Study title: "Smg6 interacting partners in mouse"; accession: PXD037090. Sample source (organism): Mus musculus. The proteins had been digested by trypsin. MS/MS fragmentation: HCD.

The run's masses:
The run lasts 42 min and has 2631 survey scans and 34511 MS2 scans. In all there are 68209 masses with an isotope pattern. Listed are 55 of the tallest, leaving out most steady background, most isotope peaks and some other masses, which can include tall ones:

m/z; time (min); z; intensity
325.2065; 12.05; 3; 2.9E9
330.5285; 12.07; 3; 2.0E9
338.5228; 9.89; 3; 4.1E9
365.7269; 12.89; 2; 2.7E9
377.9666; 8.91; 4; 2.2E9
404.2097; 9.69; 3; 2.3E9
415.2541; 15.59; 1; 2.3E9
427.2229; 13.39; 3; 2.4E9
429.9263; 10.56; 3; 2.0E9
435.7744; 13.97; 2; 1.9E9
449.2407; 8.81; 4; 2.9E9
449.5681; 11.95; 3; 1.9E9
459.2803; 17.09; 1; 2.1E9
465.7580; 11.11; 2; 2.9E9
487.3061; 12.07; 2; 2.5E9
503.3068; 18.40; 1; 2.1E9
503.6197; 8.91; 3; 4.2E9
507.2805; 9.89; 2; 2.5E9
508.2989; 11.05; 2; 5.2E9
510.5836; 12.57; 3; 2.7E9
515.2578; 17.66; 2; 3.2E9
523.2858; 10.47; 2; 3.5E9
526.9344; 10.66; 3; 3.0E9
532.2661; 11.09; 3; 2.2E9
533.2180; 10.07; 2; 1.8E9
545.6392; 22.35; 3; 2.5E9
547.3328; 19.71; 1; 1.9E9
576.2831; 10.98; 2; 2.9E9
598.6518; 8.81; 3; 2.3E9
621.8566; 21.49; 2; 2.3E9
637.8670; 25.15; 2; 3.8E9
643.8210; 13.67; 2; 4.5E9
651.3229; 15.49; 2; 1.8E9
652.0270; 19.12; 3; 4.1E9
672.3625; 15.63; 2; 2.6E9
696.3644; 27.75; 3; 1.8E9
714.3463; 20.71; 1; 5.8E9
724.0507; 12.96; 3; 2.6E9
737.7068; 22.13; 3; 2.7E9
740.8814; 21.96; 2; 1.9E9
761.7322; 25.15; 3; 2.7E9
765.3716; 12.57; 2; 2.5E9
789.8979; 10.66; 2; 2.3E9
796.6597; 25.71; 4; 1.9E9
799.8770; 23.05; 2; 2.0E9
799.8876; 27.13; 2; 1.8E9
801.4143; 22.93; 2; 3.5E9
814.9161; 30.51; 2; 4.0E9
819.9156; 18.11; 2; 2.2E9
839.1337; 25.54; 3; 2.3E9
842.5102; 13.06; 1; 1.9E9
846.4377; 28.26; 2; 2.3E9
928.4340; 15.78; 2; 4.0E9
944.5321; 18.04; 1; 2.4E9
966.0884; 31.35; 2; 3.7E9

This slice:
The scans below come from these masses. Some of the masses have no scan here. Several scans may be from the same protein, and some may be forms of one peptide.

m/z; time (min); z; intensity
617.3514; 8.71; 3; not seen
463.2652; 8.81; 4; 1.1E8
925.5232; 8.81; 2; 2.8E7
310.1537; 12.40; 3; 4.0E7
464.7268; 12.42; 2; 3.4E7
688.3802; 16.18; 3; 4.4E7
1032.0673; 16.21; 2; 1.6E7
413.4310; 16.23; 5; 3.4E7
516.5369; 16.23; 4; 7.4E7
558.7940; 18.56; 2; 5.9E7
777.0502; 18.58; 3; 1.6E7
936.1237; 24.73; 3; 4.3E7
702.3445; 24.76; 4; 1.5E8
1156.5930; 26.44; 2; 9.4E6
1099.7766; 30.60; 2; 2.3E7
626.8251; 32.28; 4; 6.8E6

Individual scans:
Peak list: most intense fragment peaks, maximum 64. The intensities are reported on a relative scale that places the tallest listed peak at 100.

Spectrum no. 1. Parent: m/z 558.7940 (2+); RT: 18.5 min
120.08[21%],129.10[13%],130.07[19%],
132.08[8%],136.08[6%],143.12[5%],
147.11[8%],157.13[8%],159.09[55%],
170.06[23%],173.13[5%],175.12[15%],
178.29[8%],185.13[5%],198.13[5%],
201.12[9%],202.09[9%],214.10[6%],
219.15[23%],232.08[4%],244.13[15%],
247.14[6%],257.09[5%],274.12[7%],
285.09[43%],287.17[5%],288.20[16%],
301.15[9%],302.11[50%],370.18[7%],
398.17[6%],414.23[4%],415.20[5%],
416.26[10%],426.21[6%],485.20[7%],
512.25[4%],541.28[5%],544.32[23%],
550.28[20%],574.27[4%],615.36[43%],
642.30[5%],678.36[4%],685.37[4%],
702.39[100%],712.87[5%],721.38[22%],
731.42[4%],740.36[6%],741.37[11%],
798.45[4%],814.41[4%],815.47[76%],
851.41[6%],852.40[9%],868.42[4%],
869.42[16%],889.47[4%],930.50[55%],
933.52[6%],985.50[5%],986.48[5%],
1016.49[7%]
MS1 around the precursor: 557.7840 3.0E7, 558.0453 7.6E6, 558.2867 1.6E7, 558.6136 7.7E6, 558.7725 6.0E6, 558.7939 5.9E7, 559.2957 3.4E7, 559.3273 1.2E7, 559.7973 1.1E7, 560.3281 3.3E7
Peptide call: WDLSAQQIR, almost certain, 99%
Source protein: Thimet oligopeptidase (Thop1, Q8C1A5)
What each peak is:
120.08[21%] <none>,129.10[13%] <none>,130.07[19%] <none>,
132.08[8%] <none>,136.08[6%] <none>,143.12[5%] <none>,
147.11[8%] <none>,157.13[8%] <none>,159.09[55%] <imm. W>,
170.06[23%] <none>,173.13[5%] <int LS-CO>,175.12[15%] <y1>,
178.29[8%] <none>,185.13[5%] <none>,198.13[5%] <none>,
201.12[9%] <int LS>,202.09[9%] <none>,214.10[6%] <none>,
219.15[23%] <none>,232.08[4%] <none>,244.13[15%] <none>,
247.14[6%] <none>,257.09[5%] <none>,274.12[7%] <a2>,
285.09[43%] <none>,287.17[5%] <none>,288.20[16%] <y2>,
301.15[9%] <none>,302.11[50%] <b2>,370.18[7%] <none>,
398.17[6%] <none>,414.23[4%] <none>,415.20[5%] <b3>,
416.26[10%] <y3>,426.21[6%] <none>,485.20[7%] <none>,
512.25[4%] <none>,541.28[5%] <none>,544.32[23%] <y4>,
550.28[20%] <parent-NH3²⁺>,574.27[4%] <none>,615.36[43%] <y5>,
642.30[5%] <none>,678.36[4%] <none>,685.37[4%] <y6-NH3>,
702.39[100%] <y6>,712.87[5%] <none>,721.38[22%] <none>,
731.42[4%] <none>,740.36[6%] <none>,741.37[11%] <none>,
798.45[4%] <y7-NH3>,814.41[4%] <none>,815.47[76%] <y7>,
851.41[6%] <none>,852.40[9%] <none>,868.42[4%] <none>,
869.42[16%] <none>,889.47[4%] <none>,930.50[55%] <y8>,
933.52[6%] <none>,985.50[5%] <none>,986.48[5%] <none>,
1016.49[7%] <none>

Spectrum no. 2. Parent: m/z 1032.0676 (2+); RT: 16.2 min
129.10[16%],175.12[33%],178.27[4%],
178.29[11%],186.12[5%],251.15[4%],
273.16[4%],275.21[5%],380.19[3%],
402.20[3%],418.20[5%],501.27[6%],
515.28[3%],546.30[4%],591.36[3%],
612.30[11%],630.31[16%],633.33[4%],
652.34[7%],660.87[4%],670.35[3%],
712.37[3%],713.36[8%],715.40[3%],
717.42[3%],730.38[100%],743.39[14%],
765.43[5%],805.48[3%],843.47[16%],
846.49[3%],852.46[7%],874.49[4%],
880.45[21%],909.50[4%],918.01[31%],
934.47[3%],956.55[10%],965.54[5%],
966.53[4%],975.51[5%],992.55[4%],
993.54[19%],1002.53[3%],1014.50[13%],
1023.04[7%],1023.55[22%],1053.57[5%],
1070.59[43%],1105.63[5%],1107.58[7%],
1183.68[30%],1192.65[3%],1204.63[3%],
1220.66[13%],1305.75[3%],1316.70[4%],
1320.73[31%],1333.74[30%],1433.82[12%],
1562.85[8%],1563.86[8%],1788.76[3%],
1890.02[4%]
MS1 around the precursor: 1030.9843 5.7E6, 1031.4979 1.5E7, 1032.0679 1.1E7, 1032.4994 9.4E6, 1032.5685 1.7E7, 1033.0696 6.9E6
Peptide call: LDSGKELHINLIPSKQDR, almost certain, 99%
Source protein: Heat shock protein HSP 90-alpha (Hsp90aa1, P07901)
What each peak is:
129.10[16%] <none>,175.12[33%] <y1>,178.27[4%] <none>,
178.29[11%] <none>,186.12[5%] <int GK>,251.15[4%] <int LH>,
273.16[4%] <int SGK>,275.21[5%] <none>,380.19[3%] <int ELH>,
402.20[3%] <int SGKE>,418.20[5%] <y3>,501.27[6%] <b5>,
515.28[3%] <none>,546.30[4%] <y4>,591.36[3%] <none>,
612.30[11%] <b6-H2O>,630.31[16%] <b6>,633.33[4%] <y5>,
652.34[7%] <none>,660.87[4%] <y11²⁺>,670.35[3%] <none>,
712.37[3%] <y6-H2O>,713.36[8%] <y6-NH3>,715.40[3%] <a7>,
717.42[3%] <y12²⁺>,730.38[100%] <y6>,743.39[14%] <b7>,
765.43[5%] <none>,805.48[3%] <none>,843.47[16%] <y7>,
846.49[3%] <none>,852.46[7%] <a8>,874.49[4%] <y15²⁺>,
880.45[21%] <b8>,909.50[4%] <y16-NH3²⁺>,918.01[31%] <y16²⁺>,
934.47[3%] <none>,956.55[10%] <y8>,965.54[5%] <a9>,
966.53[4%] <none>,975.51[5%] <none>,992.55[4%] <none>,
993.54[19%] <b9>,1002.53[3%] <none>,1014.50[13%] <none>,
1023.04[7%] <none>,1023.55[22%] <parent-NH3²⁺>,1053.57[5%] <y9-NH3>,
1070.59[43%] <y9>,1105.63[5%] <none>,1107.58[7%] <b10>,
1183.68[30%] <y10>,1192.65[3%] <none>,1204.63[3%] <none>,
1220.66[13%] <b11>,1305.75[3%] <a12>,1316.70[4%] <none>,
1320.73[31%] <y11>,1333.74[30%] <b12>,1433.82[12%] <y12>,
1562.85[8%] <y13>,1563.86[8%] <y13 M+1>,1788.76[3%] <none>,
1890.02[4%] <none>

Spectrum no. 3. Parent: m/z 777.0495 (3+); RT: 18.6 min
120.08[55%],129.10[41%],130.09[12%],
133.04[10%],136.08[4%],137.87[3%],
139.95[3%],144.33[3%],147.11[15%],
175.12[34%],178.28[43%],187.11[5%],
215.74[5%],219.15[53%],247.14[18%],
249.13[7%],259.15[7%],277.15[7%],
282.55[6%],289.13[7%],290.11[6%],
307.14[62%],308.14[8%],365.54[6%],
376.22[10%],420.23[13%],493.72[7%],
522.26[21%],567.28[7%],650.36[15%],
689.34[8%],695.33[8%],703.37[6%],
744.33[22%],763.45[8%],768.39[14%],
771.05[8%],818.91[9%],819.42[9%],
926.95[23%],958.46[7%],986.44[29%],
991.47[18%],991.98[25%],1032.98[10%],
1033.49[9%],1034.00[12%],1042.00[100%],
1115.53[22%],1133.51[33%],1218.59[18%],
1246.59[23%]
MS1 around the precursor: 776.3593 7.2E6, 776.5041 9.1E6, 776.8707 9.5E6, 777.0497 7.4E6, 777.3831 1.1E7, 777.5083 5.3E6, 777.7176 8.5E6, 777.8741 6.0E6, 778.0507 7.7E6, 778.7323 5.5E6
Peptide call: VFTESEERTASAEEIKAFER, highly likely, 90%
Source protein: Phospholipase A-2-activating protein (Plaa, P27612)
What each peak is:
120.08[55%] <imm. F>,129.10[41%] <none>,130.09[12%] <none>,
133.04[10%] <none>,136.08[4%] <none>,137.87[3%] <none>,
139.95[3%] <none>,144.33[3%] <none>,147.11[15%] <none>,
175.12[34%] <y1>,178.28[43%] <none>,187.11[5%] <none>,
215.74[5%] <none>,219.15[53%] <a2>,247.14[18%] <b2>,
249.13[7%] <int FT>,259.15[7%] <none>,277.15[7%] <none>,
282.55[6%] <none>,289.13[7%] <none>,290.11[6%] <none>,
307.14[62%] <none>,308.14[8%] <none>,365.54[6%] <none>,
376.22[10%] <none>,420.23[13%] <none>,493.72[7%] <none>,
522.26[21%] <y4>,567.28[7%] <none>,650.36[15%] <y5>,
689.34[8%] <none>,695.33[8%] <none>,703.37[6%] <none>,
744.33[22%] <none>,763.45[8%] <y6>,768.39[14%] <none>,
771.05[8%] <parent-H2O³⁺>,818.91[9%] <y14²⁺>,819.42[9%] <none>,
926.95[23%] <y16²⁺>,958.46[7%] <none>,986.44[29%] <none>,
991.47[18%] <y17²⁺>,991.98[25%] <y17²⁺ M+1>,1032.98[10%] <y18-H2O²⁺>,
1033.49[9%] <y18-NH3²⁺>,1034.00[12%] <y18-NH3²⁺ M+1>,1042.00[100%] <y18²⁺>,
1115.53[22%] <y19²⁺>,1133.51[33%] <b10-NH3>,1218.59[18%] <none>,
1246.59[23%] <none>

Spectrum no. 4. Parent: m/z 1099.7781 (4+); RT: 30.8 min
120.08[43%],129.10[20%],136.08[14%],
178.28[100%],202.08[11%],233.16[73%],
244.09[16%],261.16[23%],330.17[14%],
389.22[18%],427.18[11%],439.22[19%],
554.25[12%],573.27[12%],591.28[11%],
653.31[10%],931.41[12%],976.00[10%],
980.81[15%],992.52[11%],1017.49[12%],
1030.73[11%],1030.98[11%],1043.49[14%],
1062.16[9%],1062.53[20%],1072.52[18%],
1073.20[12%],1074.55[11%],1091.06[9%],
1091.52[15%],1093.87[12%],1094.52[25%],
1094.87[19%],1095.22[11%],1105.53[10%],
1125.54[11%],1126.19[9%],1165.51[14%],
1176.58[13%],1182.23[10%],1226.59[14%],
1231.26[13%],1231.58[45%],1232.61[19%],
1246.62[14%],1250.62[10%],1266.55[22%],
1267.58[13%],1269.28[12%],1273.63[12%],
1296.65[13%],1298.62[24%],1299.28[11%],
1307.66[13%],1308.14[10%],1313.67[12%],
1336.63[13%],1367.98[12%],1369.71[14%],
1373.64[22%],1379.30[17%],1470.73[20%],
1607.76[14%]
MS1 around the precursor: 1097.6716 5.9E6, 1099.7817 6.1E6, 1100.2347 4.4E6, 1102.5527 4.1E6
Peptide call: FIQDSIFGLC(cam)PHMTEDNKDLIQGKDLLTAYYDVDYEK isolated at M+1, highly likely, 85%
Source protein: Protein disulfide-isomerase A3 (Pdia3, P27773)
What each peak is:
120.08[43%] <imm. F>,129.10[20%] <y1-H2O>,136.08[14%] <imm. Y>,
178.28[100%] <none>,202.08[11%] <none>,233.16[73%] <a2>,
244.09[16%] <none>,261.16[23%] <b2>,330.17[14%] <none>,
389.22[18%] <b3>,427.18[11%] <none>,439.22[19%] <y3>,
554.25[12%] <y4>,573.27[12%] <b5-H2O>,591.28[11%] <b5>,
653.31[10%] <y5>,931.41[12%] <y7>,976.00[10%] <none>,
980.81[15%] <none>,992.52[11%] <none>,1017.49[12%] <y17²⁺>,
1030.73[11%] <none>,1030.98[11%] <none>,1043.49[14%] <none>,
1062.16[9%] <none>,1062.53[20%] <none>,1072.52[18%] <none>,
1073.20[12%] <none>,1074.55[11%] <none>,1091.06[9%] <none>,
1091.52[15%] <none>,1093.87[12%] <none>,1094.52[25%] <none>,
1094.87[19%] <none>,1095.22[11%] <none>,1105.53[10%] <none>,
1125.54[11%] <y28³⁺>,1126.19[9%] <none>,1165.51[14%] <y9>,
1176.58[13%] <none>,1182.23[10%] <y30³⁺>,1226.59[14%] <none>,
1231.26[13%] <y31³⁺>,1231.58[45%] <none>,1232.61[19%] <none>,
1246.62[14%] <none>,1250.62[10%] <none>,1266.55[22%] <y10>,
1267.58[13%] <none>,1269.28[12%] <none>,1273.63[12%] <none>,
1296.65[13%] <none>,1298.62[24%] <none>,1299.28[11%] <none>,
1307.66[13%] <none>,1308.14[10%] <none>,1313.67[12%] <none>,
1336.63[13%] <none>,1367.98[12%] <none>,1369.71[14%] <none>,
1373.64[22%] <none>,1379.30[17%] <none>,1470.73[20%] <none>,
1607.76[14%] <y13>

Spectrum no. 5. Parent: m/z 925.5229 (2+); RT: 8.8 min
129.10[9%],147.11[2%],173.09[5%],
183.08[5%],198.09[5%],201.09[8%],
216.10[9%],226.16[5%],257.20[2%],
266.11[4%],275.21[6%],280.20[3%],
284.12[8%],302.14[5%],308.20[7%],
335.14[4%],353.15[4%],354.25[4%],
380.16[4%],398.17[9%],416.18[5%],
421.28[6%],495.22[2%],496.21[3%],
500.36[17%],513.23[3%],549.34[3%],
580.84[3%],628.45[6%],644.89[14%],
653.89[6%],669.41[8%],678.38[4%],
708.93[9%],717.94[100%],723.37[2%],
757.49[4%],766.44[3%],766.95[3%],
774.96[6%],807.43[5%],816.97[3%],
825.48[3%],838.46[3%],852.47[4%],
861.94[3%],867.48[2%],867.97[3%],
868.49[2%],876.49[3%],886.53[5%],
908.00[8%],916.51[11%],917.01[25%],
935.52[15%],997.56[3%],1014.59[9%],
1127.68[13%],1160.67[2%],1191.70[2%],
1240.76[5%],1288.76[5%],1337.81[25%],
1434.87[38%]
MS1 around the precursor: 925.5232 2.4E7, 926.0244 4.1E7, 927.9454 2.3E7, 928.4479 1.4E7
Peptide call: EATNPPIIQEEKPKKK, almost certain, 99%
Source protein: Protein disulfide-isomerase A3 (Pdia3, P27773)
What each peak is:
129.10[9%] <y1-H2O>,147.11[2%] <y1>,173.09[5%] <a2>,
183.08[5%] <b2-H2O>,198.09[5%] <int TN-H2O>,201.09[8%] <b2>,
216.10[9%] <int TN>,226.16[5%] <int KP>,257.20[2%] <y2-H2O>,
266.11[4%] <none>,275.21[6%] <y2>,280.20[3%] <none>,
284.12[8%] <b3-H2O>,302.14[5%] <b3>,308.20[7%] <int PPI>,
335.14[4%] <none>,353.15[4%] <none>,354.25[4%] <int KPK>,
380.16[4%] <none>,398.17[9%] <b4-H2O>,416.18[5%] <b4>,
421.28[6%] <int PPII>,495.22[2%] <b5-H2O>,496.21[3%] <b5-NH3>,
500.36[17%] <y4>,513.23[3%] <b5>,549.34[3%] <int PPIIQ>,
580.84[3%] <none>,628.45[6%] <y5>,644.89[14%] <none>,
653.89[6%] <none>,669.41[8%] <y11²⁺>,678.38[4%] <none>,
708.93[9%] <y12-H2O²⁺>,717.94[100%] <y12²⁺>,723.37[2%] <b7>,
757.49[4%] <y6>,766.44[3%] <y13-NH3²⁺>,766.95[3%] <y13-NH3²⁺ M+1>,
774.96[6%] <y13²⁺>,807.43[5%] <none>,816.97[3%] <y14-NH3²⁺>,
825.48[3%] <y14²⁺>,838.46[3%] <none>,852.47[4%] <b15²⁺>,
861.94[3%] <none>,867.48[2%] <none>,867.97[3%] <none>,
868.49[2%] <none>,876.49[3%] <none>,886.53[5%] <y7>,
908.00[8%] <none>,916.51[11%] <parent-H2O²⁺>,917.01[25%] <parent-NH3²⁺>,
935.52[15%] <none>,997.56[3%] <y8-NH3>,1014.59[9%] <y8>,
1127.68[13%] <y9>,1160.67[2%] <none>,1191.70[2%] <none>,
1240.76[5%] <y10>,1288.76[5%] <none>,1337.81[25%] <y11>,
1434.87[38%] <y12>

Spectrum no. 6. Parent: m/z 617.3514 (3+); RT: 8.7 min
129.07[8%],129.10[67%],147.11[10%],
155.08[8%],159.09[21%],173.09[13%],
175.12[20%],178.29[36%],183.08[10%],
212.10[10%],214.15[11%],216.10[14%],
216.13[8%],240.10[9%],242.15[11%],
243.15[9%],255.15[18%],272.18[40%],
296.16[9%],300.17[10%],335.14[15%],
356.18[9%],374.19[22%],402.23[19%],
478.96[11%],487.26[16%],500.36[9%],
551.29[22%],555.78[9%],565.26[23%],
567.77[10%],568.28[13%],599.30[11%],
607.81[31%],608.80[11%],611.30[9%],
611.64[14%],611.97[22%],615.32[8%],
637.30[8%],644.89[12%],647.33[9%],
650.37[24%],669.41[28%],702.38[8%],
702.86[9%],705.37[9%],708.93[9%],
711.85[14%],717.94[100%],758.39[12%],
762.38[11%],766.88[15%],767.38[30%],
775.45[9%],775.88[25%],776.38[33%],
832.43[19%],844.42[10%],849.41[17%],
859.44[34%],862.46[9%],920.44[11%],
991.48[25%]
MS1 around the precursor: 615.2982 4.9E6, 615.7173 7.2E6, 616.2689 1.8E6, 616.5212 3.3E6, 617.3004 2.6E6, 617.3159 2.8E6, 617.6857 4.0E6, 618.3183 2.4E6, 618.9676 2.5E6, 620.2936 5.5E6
The same neutral mass as scan 5, in a different charge state and at about the same time. Recurring here: that scan's y1, y4, y11²⁺ and y12²⁺.
Peptide call: EATNPPIIQEEKPKKK, highly likely, 90%
Source protein: Protein disulfide-isomerase A3 (Pdia3, P27773)
What each peak is:
129.07[8%] <none>,129.10[67%] <y1-H2O>,147.11[10%] <y1>,
155.08[8%] <none>,159.09[21%] <none>,173.09[13%] <a2>,
175.12[20%] <none>,178.29[36%] <none>,183.08[10%] <b2-H2O>,
212.10[10%] <none>,214.15[11%] <none>,216.10[14%] <none>,
216.13[8%] <none>,240.10[9%] <none>,242.15[11%] <none>,
243.15[9%] <none>,255.15[18%] <none>,272.18[40%] <none>,
296.16[9%] <none>,300.17[10%] <none>,335.14[15%] <none>,
356.18[9%] <none>,374.19[22%] <none>,402.23[19%] <none>,
478.96[11%] <none>,487.26[16%] <none>,500.36[9%] <y4>,
551.29[22%] <none>,555.78[9%] <none>,565.26[23%] <none>,
567.77[10%] <none>,568.28[13%] <none>,599.30[11%] <none>,
607.81[31%] <none>,608.80[11%] <none>,611.30[9%] <none>,
611.64[14%] <none>,611.97[22%] <none>,615.32[8%] <none>,
637.30[8%] <none>,644.89[12%] <none>,647.33[9%] <none>,
650.37[24%] <none>,669.41[28%] <y11²⁺>,702.38[8%] <none>,
702.86[9%] <none>,705.37[9%] <b7-H2O>,708.93[9%] <y12-H2O²⁺>,
711.85[14%] <none>,717.94[100%] <y12²⁺>,758.39[12%] <none>,
762.38[11%] <none>,766.88[15%] <none>,767.38[30%] <none>,
775.45[9%] <none>,775.88[25%] <none>,776.38[33%] <none>,
832.43[19%] <none>,844.42[10%] <none>,849.41[17%] <none>,
859.44[34%] <none>,862.46[9%] <none>,920.44[11%] <none>,
991.48[25%] <none>

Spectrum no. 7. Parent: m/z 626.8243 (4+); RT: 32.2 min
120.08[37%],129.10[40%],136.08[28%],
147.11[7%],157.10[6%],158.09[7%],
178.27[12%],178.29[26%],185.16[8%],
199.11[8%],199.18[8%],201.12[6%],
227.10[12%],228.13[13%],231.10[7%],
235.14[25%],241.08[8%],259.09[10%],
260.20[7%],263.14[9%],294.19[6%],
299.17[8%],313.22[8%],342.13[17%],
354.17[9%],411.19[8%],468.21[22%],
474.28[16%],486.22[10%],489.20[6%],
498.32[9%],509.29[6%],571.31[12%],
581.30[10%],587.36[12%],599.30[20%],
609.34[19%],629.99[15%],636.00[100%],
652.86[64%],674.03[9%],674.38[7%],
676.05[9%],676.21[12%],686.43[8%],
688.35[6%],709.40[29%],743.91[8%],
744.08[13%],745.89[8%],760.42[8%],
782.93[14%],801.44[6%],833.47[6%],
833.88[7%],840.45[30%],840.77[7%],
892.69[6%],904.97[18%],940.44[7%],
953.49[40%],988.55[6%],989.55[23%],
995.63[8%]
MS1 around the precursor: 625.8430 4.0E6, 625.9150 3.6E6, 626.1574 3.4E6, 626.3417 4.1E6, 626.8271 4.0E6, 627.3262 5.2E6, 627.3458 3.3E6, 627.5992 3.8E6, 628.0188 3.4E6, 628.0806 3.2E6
Peptide call: EELGGLPEDFLSSLEKAEDGKLK, almost certain, 99%
Source protein: Thimet oligopeptidase (Thop1, Q8C1A5)
What each peak is:
120.08[37%] <imm. F>,129.10[40%] <y1-H2O>,136.08[28%] <none>,
147.11[7%] <y1>,157.10[6%] <none>,158.09[7%] <none>,
178.27[12%] <none>,178.29[26%] <none>,185.16[8%] <none>,
199.11[8%] <int PE-CO>,199.18[8%] <none>,201.12[6%] <int LS>,
227.10[12%] <int PE>,228.13[13%] <int LGG>,231.10[7%] <a2>,
235.14[25%] <none>,241.08[8%] <b2-H2O>,259.09[10%] <b2>,
260.20[7%] <y2>,263.14[9%] <none>,294.19[6%] <none>,
299.17[8%] <none>,313.22[8%] <none>,342.13[17%] <int PED>,
354.17[9%] <b3-H2O>,411.19[8%] <b4-H2O>,468.21[22%] <b5-H2O>,
474.28[16%] <none>,486.22[10%] <b5>,489.20[6%] <int PEDF>,
498.32[9%] <none>,509.29[6%] <y9²⁺>,571.31[12%] <a6>,
581.30[10%] <b6-H2O>,587.36[12%] <none>,599.30[20%] <b6>,
609.34[19%] <y11²⁺>,629.99[15%] <none>,636.00[100%] <y17³⁺>,
652.86[64%] <y12²⁺>,674.03[9%] <none>,674.38[7%] <none>,
676.05[9%] <none>,676.21[12%] <none>,686.43[8%] <none>,
688.35[6%] <none>,709.40[29%] <y13²⁺>,743.91[8%] <none>,
744.08[13%] <none>,745.89[8%] <none>,760.42[8%] <y7>,
782.93[14%] <y14²⁺>,801.44[6%] <none>,833.47[6%] <none>,
833.88[7%] <none>,840.45[30%] <y15²⁺>,840.77[7%] <none>,
892.69[6%] <none>,904.97[18%] <y16²⁺>,940.44[7%] <none>,
953.49[40%] <y17²⁺>,988.55[6%] <none>,989.55[23%] <none>,
995.63[8%] <none>

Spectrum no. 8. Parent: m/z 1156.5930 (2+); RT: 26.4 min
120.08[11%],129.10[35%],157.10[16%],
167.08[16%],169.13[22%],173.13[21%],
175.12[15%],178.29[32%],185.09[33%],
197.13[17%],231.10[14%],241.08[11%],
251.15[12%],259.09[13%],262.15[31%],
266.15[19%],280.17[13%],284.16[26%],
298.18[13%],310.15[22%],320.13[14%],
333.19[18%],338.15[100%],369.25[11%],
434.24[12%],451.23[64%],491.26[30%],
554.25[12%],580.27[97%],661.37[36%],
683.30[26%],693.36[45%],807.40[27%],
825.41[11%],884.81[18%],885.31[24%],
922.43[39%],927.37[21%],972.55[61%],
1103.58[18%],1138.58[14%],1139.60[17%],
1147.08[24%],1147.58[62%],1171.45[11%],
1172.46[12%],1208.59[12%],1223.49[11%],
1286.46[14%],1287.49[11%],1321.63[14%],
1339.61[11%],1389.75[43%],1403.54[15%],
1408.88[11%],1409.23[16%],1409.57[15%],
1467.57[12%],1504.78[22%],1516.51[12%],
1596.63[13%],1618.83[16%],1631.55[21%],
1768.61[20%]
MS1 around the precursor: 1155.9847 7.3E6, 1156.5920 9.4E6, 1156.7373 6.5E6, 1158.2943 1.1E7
Peptide call: none found

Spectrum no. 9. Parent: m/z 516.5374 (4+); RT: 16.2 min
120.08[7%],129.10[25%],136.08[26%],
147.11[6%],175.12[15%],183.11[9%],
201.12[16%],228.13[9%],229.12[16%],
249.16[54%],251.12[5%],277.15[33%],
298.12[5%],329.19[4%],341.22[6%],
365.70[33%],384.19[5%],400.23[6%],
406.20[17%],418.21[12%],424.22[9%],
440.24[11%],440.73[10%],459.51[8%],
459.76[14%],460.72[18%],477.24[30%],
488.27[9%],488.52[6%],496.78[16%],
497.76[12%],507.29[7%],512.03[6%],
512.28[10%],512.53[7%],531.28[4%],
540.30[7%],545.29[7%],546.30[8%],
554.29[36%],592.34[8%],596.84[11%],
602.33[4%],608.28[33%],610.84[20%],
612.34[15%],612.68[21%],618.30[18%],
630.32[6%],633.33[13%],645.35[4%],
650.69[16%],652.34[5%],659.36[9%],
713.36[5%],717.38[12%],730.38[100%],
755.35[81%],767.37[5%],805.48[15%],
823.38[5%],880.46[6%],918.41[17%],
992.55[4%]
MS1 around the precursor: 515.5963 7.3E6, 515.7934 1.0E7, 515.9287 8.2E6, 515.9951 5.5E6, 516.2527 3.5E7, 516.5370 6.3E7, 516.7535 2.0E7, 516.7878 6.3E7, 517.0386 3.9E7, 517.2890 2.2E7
Same neutral mass as scan 2, in a different charge state and at about the same time. The peaks in common include that scan's b8, y1, y3, y4, y5 and y6.
Peptide call: LDSGKELHINLIPSKQDR, almost certain, 98%
Source protein: Heat shock protein HSP 90-alpha (Hsp90aa1, P07901)
What each peak is:
120.08[7%] <none>,129.10[25%] <none>,136.08[26%] <none>,
147.11[6%] <none>,175.12[15%] <y1>,183.11[9%] <none>,
201.12[16%] <a2>,228.13[9%] <none>,229.12[16%] <b2>,
249.16[54%] <none>,251.12[5%] <none>,277.15[33%] <none>,
298.12[5%] <none>,329.19[4%] <none>,341.22[6%] <int INL>,
365.70[33%] <y6²⁺>,384.19[5%] <none>,400.23[6%] <none>,
406.20[17%] <none>,418.21[12%] <y3>,424.22[9%] <none>,
440.24[11%] <none>,440.73[10%] <b8²⁺>,459.51[8%] <y16⁴⁺>,
459.76[14%] <y16⁴⁺ M+1>,460.72[18%] <none>,477.24[30%] <none>,
488.27[9%] <b9-H2O²⁺>,488.52[6%] <none>,496.78[16%] <none>,
497.76[12%] <none>,507.29[7%] <none>,512.03[6%] <parent-H2O⁴⁺>,
512.28[10%] <parent-NH3⁴⁺>,512.53[7%] <parent-NH3⁴⁺ M+1>,531.28[4%] <none>,
540.30[7%] <none>,545.29[7%] <b10-H2O²⁺>,546.30[8%] <y4>,
554.29[36%] <b10²⁺>,592.34[8%] <y10²⁺>,596.84[11%] <none>,
602.33[4%] <b11-NH3²⁺>,608.28[33%] <none>,610.84[20%] <b11²⁺>,
612.34[15%] <y16³⁺>,612.68[21%] <y16³⁺ M+1>,618.30[18%] <none>,
630.32[6%] <none>,633.33[13%] <y5>,645.35[4%] <none>,
650.69[16%] <y17³⁺>,652.34[5%] <none>,659.36[9%] <none>,
713.36[5%] <y6-NH3>,717.38[12%] <none>,730.38[100%] <y6>,
755.35[81%] <none>,767.37[5%] <none>,805.48[15%] <none>,
823.38[5%] <none>,880.46[6%] <b8>,918.41[17%] <none>,
992.55[4%] <none>
Another precursor seems to contribute: IYFMAGSSR/2 at m/z 516.25, with b2 at 277.15, y4 at 406.20, b3 at 424.22, y5 at 477.24, y6 at 608.28, y7 at 755.35, y8 at 918.41

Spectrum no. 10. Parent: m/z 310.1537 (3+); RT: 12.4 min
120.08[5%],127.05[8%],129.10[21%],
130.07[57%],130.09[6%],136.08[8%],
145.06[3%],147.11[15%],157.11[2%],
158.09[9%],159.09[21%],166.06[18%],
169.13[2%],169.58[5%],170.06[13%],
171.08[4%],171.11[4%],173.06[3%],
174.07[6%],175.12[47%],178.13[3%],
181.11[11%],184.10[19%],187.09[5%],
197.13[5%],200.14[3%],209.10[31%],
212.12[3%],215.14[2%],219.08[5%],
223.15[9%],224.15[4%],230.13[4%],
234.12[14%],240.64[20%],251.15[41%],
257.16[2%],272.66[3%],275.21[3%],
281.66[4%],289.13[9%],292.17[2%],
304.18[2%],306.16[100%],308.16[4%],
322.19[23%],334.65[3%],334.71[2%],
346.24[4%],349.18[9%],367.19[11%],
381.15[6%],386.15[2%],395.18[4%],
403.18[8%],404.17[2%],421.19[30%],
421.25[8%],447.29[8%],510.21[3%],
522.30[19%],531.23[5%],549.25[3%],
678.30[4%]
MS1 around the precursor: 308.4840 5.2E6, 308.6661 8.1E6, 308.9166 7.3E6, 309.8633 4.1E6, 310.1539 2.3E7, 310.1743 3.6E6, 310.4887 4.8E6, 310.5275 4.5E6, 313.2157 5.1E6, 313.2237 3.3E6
Peptide call: IHAWDMR, almost certain, 99%
Source protein: Thimet oligopeptidase (Thop1, Q8C1A5)
What each peak is:
120.08[5%] <none>,127.05[8%] <none>,129.10[21%] <none>,
130.07[57%] <none>,130.09[6%] <none>,136.08[8%] <none>,
145.06[3%] <none>,147.11[15%] <none>,157.11[2%] <y1-H2O>,
158.09[9%] <y1-NH3>,159.09[21%] <imm. W>,166.06[18%] <none>,
169.13[2%] <none>,169.58[5%] <none>,170.06[13%] <none>,
171.08[4%] <none>,171.11[4%] <none>,173.06[3%] <none>,
174.07[6%] <none>,175.12[47%] <y1>,178.13[3%] <none>,
181.11[11%] <int HA-CO>,184.10[19%] <none>,187.09[5%] <none>,
197.13[5%] <none>,200.14[3%] <none>,209.10[31%] <int HA>,
212.12[3%] <none>,215.14[2%] <none>,219.08[5%] <none>,
223.15[9%] <a2>,224.15[4%] <none>,230.13[4%] <none>,
234.12[14%] <none>,240.64[20%] <none>,251.15[41%] <b2>,
257.16[2%] <none>,272.66[3%] <none>,275.21[3%] <none>,
281.66[4%] <none>,289.13[9%] <y2-NH3>,292.17[2%] <none>,
304.18[2%] <b3-H2O>,306.16[100%] <y2>,308.16[4%] <none>,
322.19[23%] <b3>,334.65[3%] <none>,334.71[2%] <none>,
346.24[4%] <none>,349.18[9%] <none>,367.19[11%] <none>,
381.15[6%] <none>,386.15[2%] <none>,395.18[4%] <int HAW>,
403.18[8%] <y3-H2O>,404.17[2%] <none>,421.19[30%] <y3>,
421.25[8%] <none>,447.29[8%] <none>,510.21[3%] <int HAWD>,
522.30[19%] <none>,531.23[5%] <none>,549.25[3%] <none>,
678.30[4%] <y5>

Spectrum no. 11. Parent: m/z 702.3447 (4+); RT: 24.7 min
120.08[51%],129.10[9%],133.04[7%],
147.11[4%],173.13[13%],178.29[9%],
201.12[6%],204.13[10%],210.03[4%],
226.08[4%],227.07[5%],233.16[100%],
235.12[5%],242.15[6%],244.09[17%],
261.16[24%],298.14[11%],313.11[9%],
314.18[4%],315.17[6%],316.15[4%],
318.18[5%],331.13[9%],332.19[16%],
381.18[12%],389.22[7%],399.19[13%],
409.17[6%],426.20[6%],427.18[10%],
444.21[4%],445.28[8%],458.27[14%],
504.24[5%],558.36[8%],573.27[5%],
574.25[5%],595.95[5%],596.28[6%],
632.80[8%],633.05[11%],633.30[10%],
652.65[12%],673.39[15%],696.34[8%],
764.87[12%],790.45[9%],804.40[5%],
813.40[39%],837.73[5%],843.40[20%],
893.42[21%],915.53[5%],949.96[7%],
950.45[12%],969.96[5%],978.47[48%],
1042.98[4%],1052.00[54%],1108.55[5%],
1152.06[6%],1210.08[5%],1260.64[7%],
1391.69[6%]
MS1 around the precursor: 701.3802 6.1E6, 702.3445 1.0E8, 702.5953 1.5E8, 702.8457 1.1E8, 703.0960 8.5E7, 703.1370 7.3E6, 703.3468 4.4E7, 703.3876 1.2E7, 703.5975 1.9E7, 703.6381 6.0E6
Peptide call: FIQDSIFGLC(cam)PHMTEDNKDLIQGK, almost certain, 99%
Source protein: Protein disulfide-isomerase A3 (Pdia3, P27773)
What each peak is:
120.08[51%] <imm. F>,129.10[9%] <y1-H2O>,133.04[7%] <imm. C(cam)>,
147.11[4%] <y1>,173.13[13%] <int SI-CO>,178.29[9%] <none>,
201.12[6%] <int SI>,204.13[10%] <y2>,210.03[4%] <none>,
226.08[4%] <none>,227.07[5%] <none>,233.16[100%] <a2>,
235.12[5%] <int PH>,242.15[6%] <int IQ>,244.09[17%] <int QD>,
261.16[24%] <b2>,298.14[11%] <int DSI-H2O>,313.11[9%] <int QDS-H2O>,
314.18[4%] <y3-H2O>,315.17[6%] <y3-NH3>,316.15[4%] <int DSI>,
318.18[5%] <int IFG>,331.13[9%] <int QDS>,332.19[16%] <y3>,
381.18[12%] <none>,389.22[7%] <b3>,399.19[13%] <none>,
409.17[6%] <none>,426.20[6%] <none>,427.18[10%] <none>,
444.21[4%] <int IQDS>,445.28[8%] <y4>,458.27[14%] <y8²⁺>,
504.24[5%] <b4>,558.36[8%] <y5>,573.27[5%] <b5-H2O>,
574.25[5%] <b5-NH3>,595.95[5%] <y15³⁺>,596.28[6%] <y15³⁺ M+1>,
632.80[8%] <none>,633.05[11%] <none>,633.30[10%] <none>,
652.65[12%] <y17³⁺>,673.39[15%] <y6>,696.34[8%] <y12²⁺>,
764.87[12%] <y13²⁺>,790.45[9%] <none>,804.40[5%] <y14-H2O²⁺>,
813.40[39%] <y14²⁺>,837.73[5%] <none>,843.40[20%] <none>,
893.42[21%] <y15²⁺>,915.53[5%] <y8>,949.96[7%] <y16²⁺>,
950.45[12%] <y16²⁺ M+1>,969.96[5%] <y17-NH3²⁺>,978.47[48%] <y17²⁺>,
1042.98[4%] <none>,1052.00[54%] <y18²⁺>,1108.55[5%] <y19²⁺>,
1152.06[6%] <y20²⁺>,1210.08[5%] <none>,1260.64[7%] <y11>,
1391.69[6%] <y12>

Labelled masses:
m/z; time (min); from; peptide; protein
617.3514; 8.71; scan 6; EATNPPIIQEEKPKKK; Pdia3
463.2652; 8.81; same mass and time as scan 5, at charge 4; EATNPPIIQEEKPKKK; Pdia3
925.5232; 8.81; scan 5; EATNPPIIQEEKPKKK; Pdia3
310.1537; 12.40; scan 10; IHAWDMR; Thop1
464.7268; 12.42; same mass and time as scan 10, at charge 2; IHAWDMR; Thop1
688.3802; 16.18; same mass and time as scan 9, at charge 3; LDSGKELHINLIPSKQDR; Hsp90aa1
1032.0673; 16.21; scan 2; LDSGKELHINLIPSKQDR; Hsp90aa1
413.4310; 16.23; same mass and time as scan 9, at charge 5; LDSGKELHINLIPSKQDR; Hsp90aa1
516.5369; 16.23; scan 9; LDSGKELHINLIPSKQDR; Hsp90aa1
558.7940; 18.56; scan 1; WDLSAQQIR; Thop1
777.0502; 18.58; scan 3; VFTESEERTASAEEIKAFER; Plaa
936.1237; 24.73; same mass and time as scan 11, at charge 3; FIQDSIFGLC(cam)PHMTEDNKDLIQGK; Pdia3
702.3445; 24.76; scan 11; FIQDSIFGLC(cam)PHMTEDNKDLIQGK; Pdia3
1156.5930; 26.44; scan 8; unknown; -
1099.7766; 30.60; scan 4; FIQDSIFGLC(cam)PHMTEDNKDLIQGKDLLTAYYDVDYEK isolated at M+1; Pdia3
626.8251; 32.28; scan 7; EELGGLPEDFLSSLEKAEDGKLK; Thop1

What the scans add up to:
- Scans 1, 7 and 10: 3 peptides of Thimet oligopeptidase (Thop1, Q8C1A5). These scans cover residues 26-34, 194-216 and 332-338 of its 687 residues.
- Scans 4, 5, 6 and 11: 3 peptides of Protein disulfide-isomerase A3 (Pdia3, P27773). These scans cover residues 235-271 and 483-498 of its 505 residues.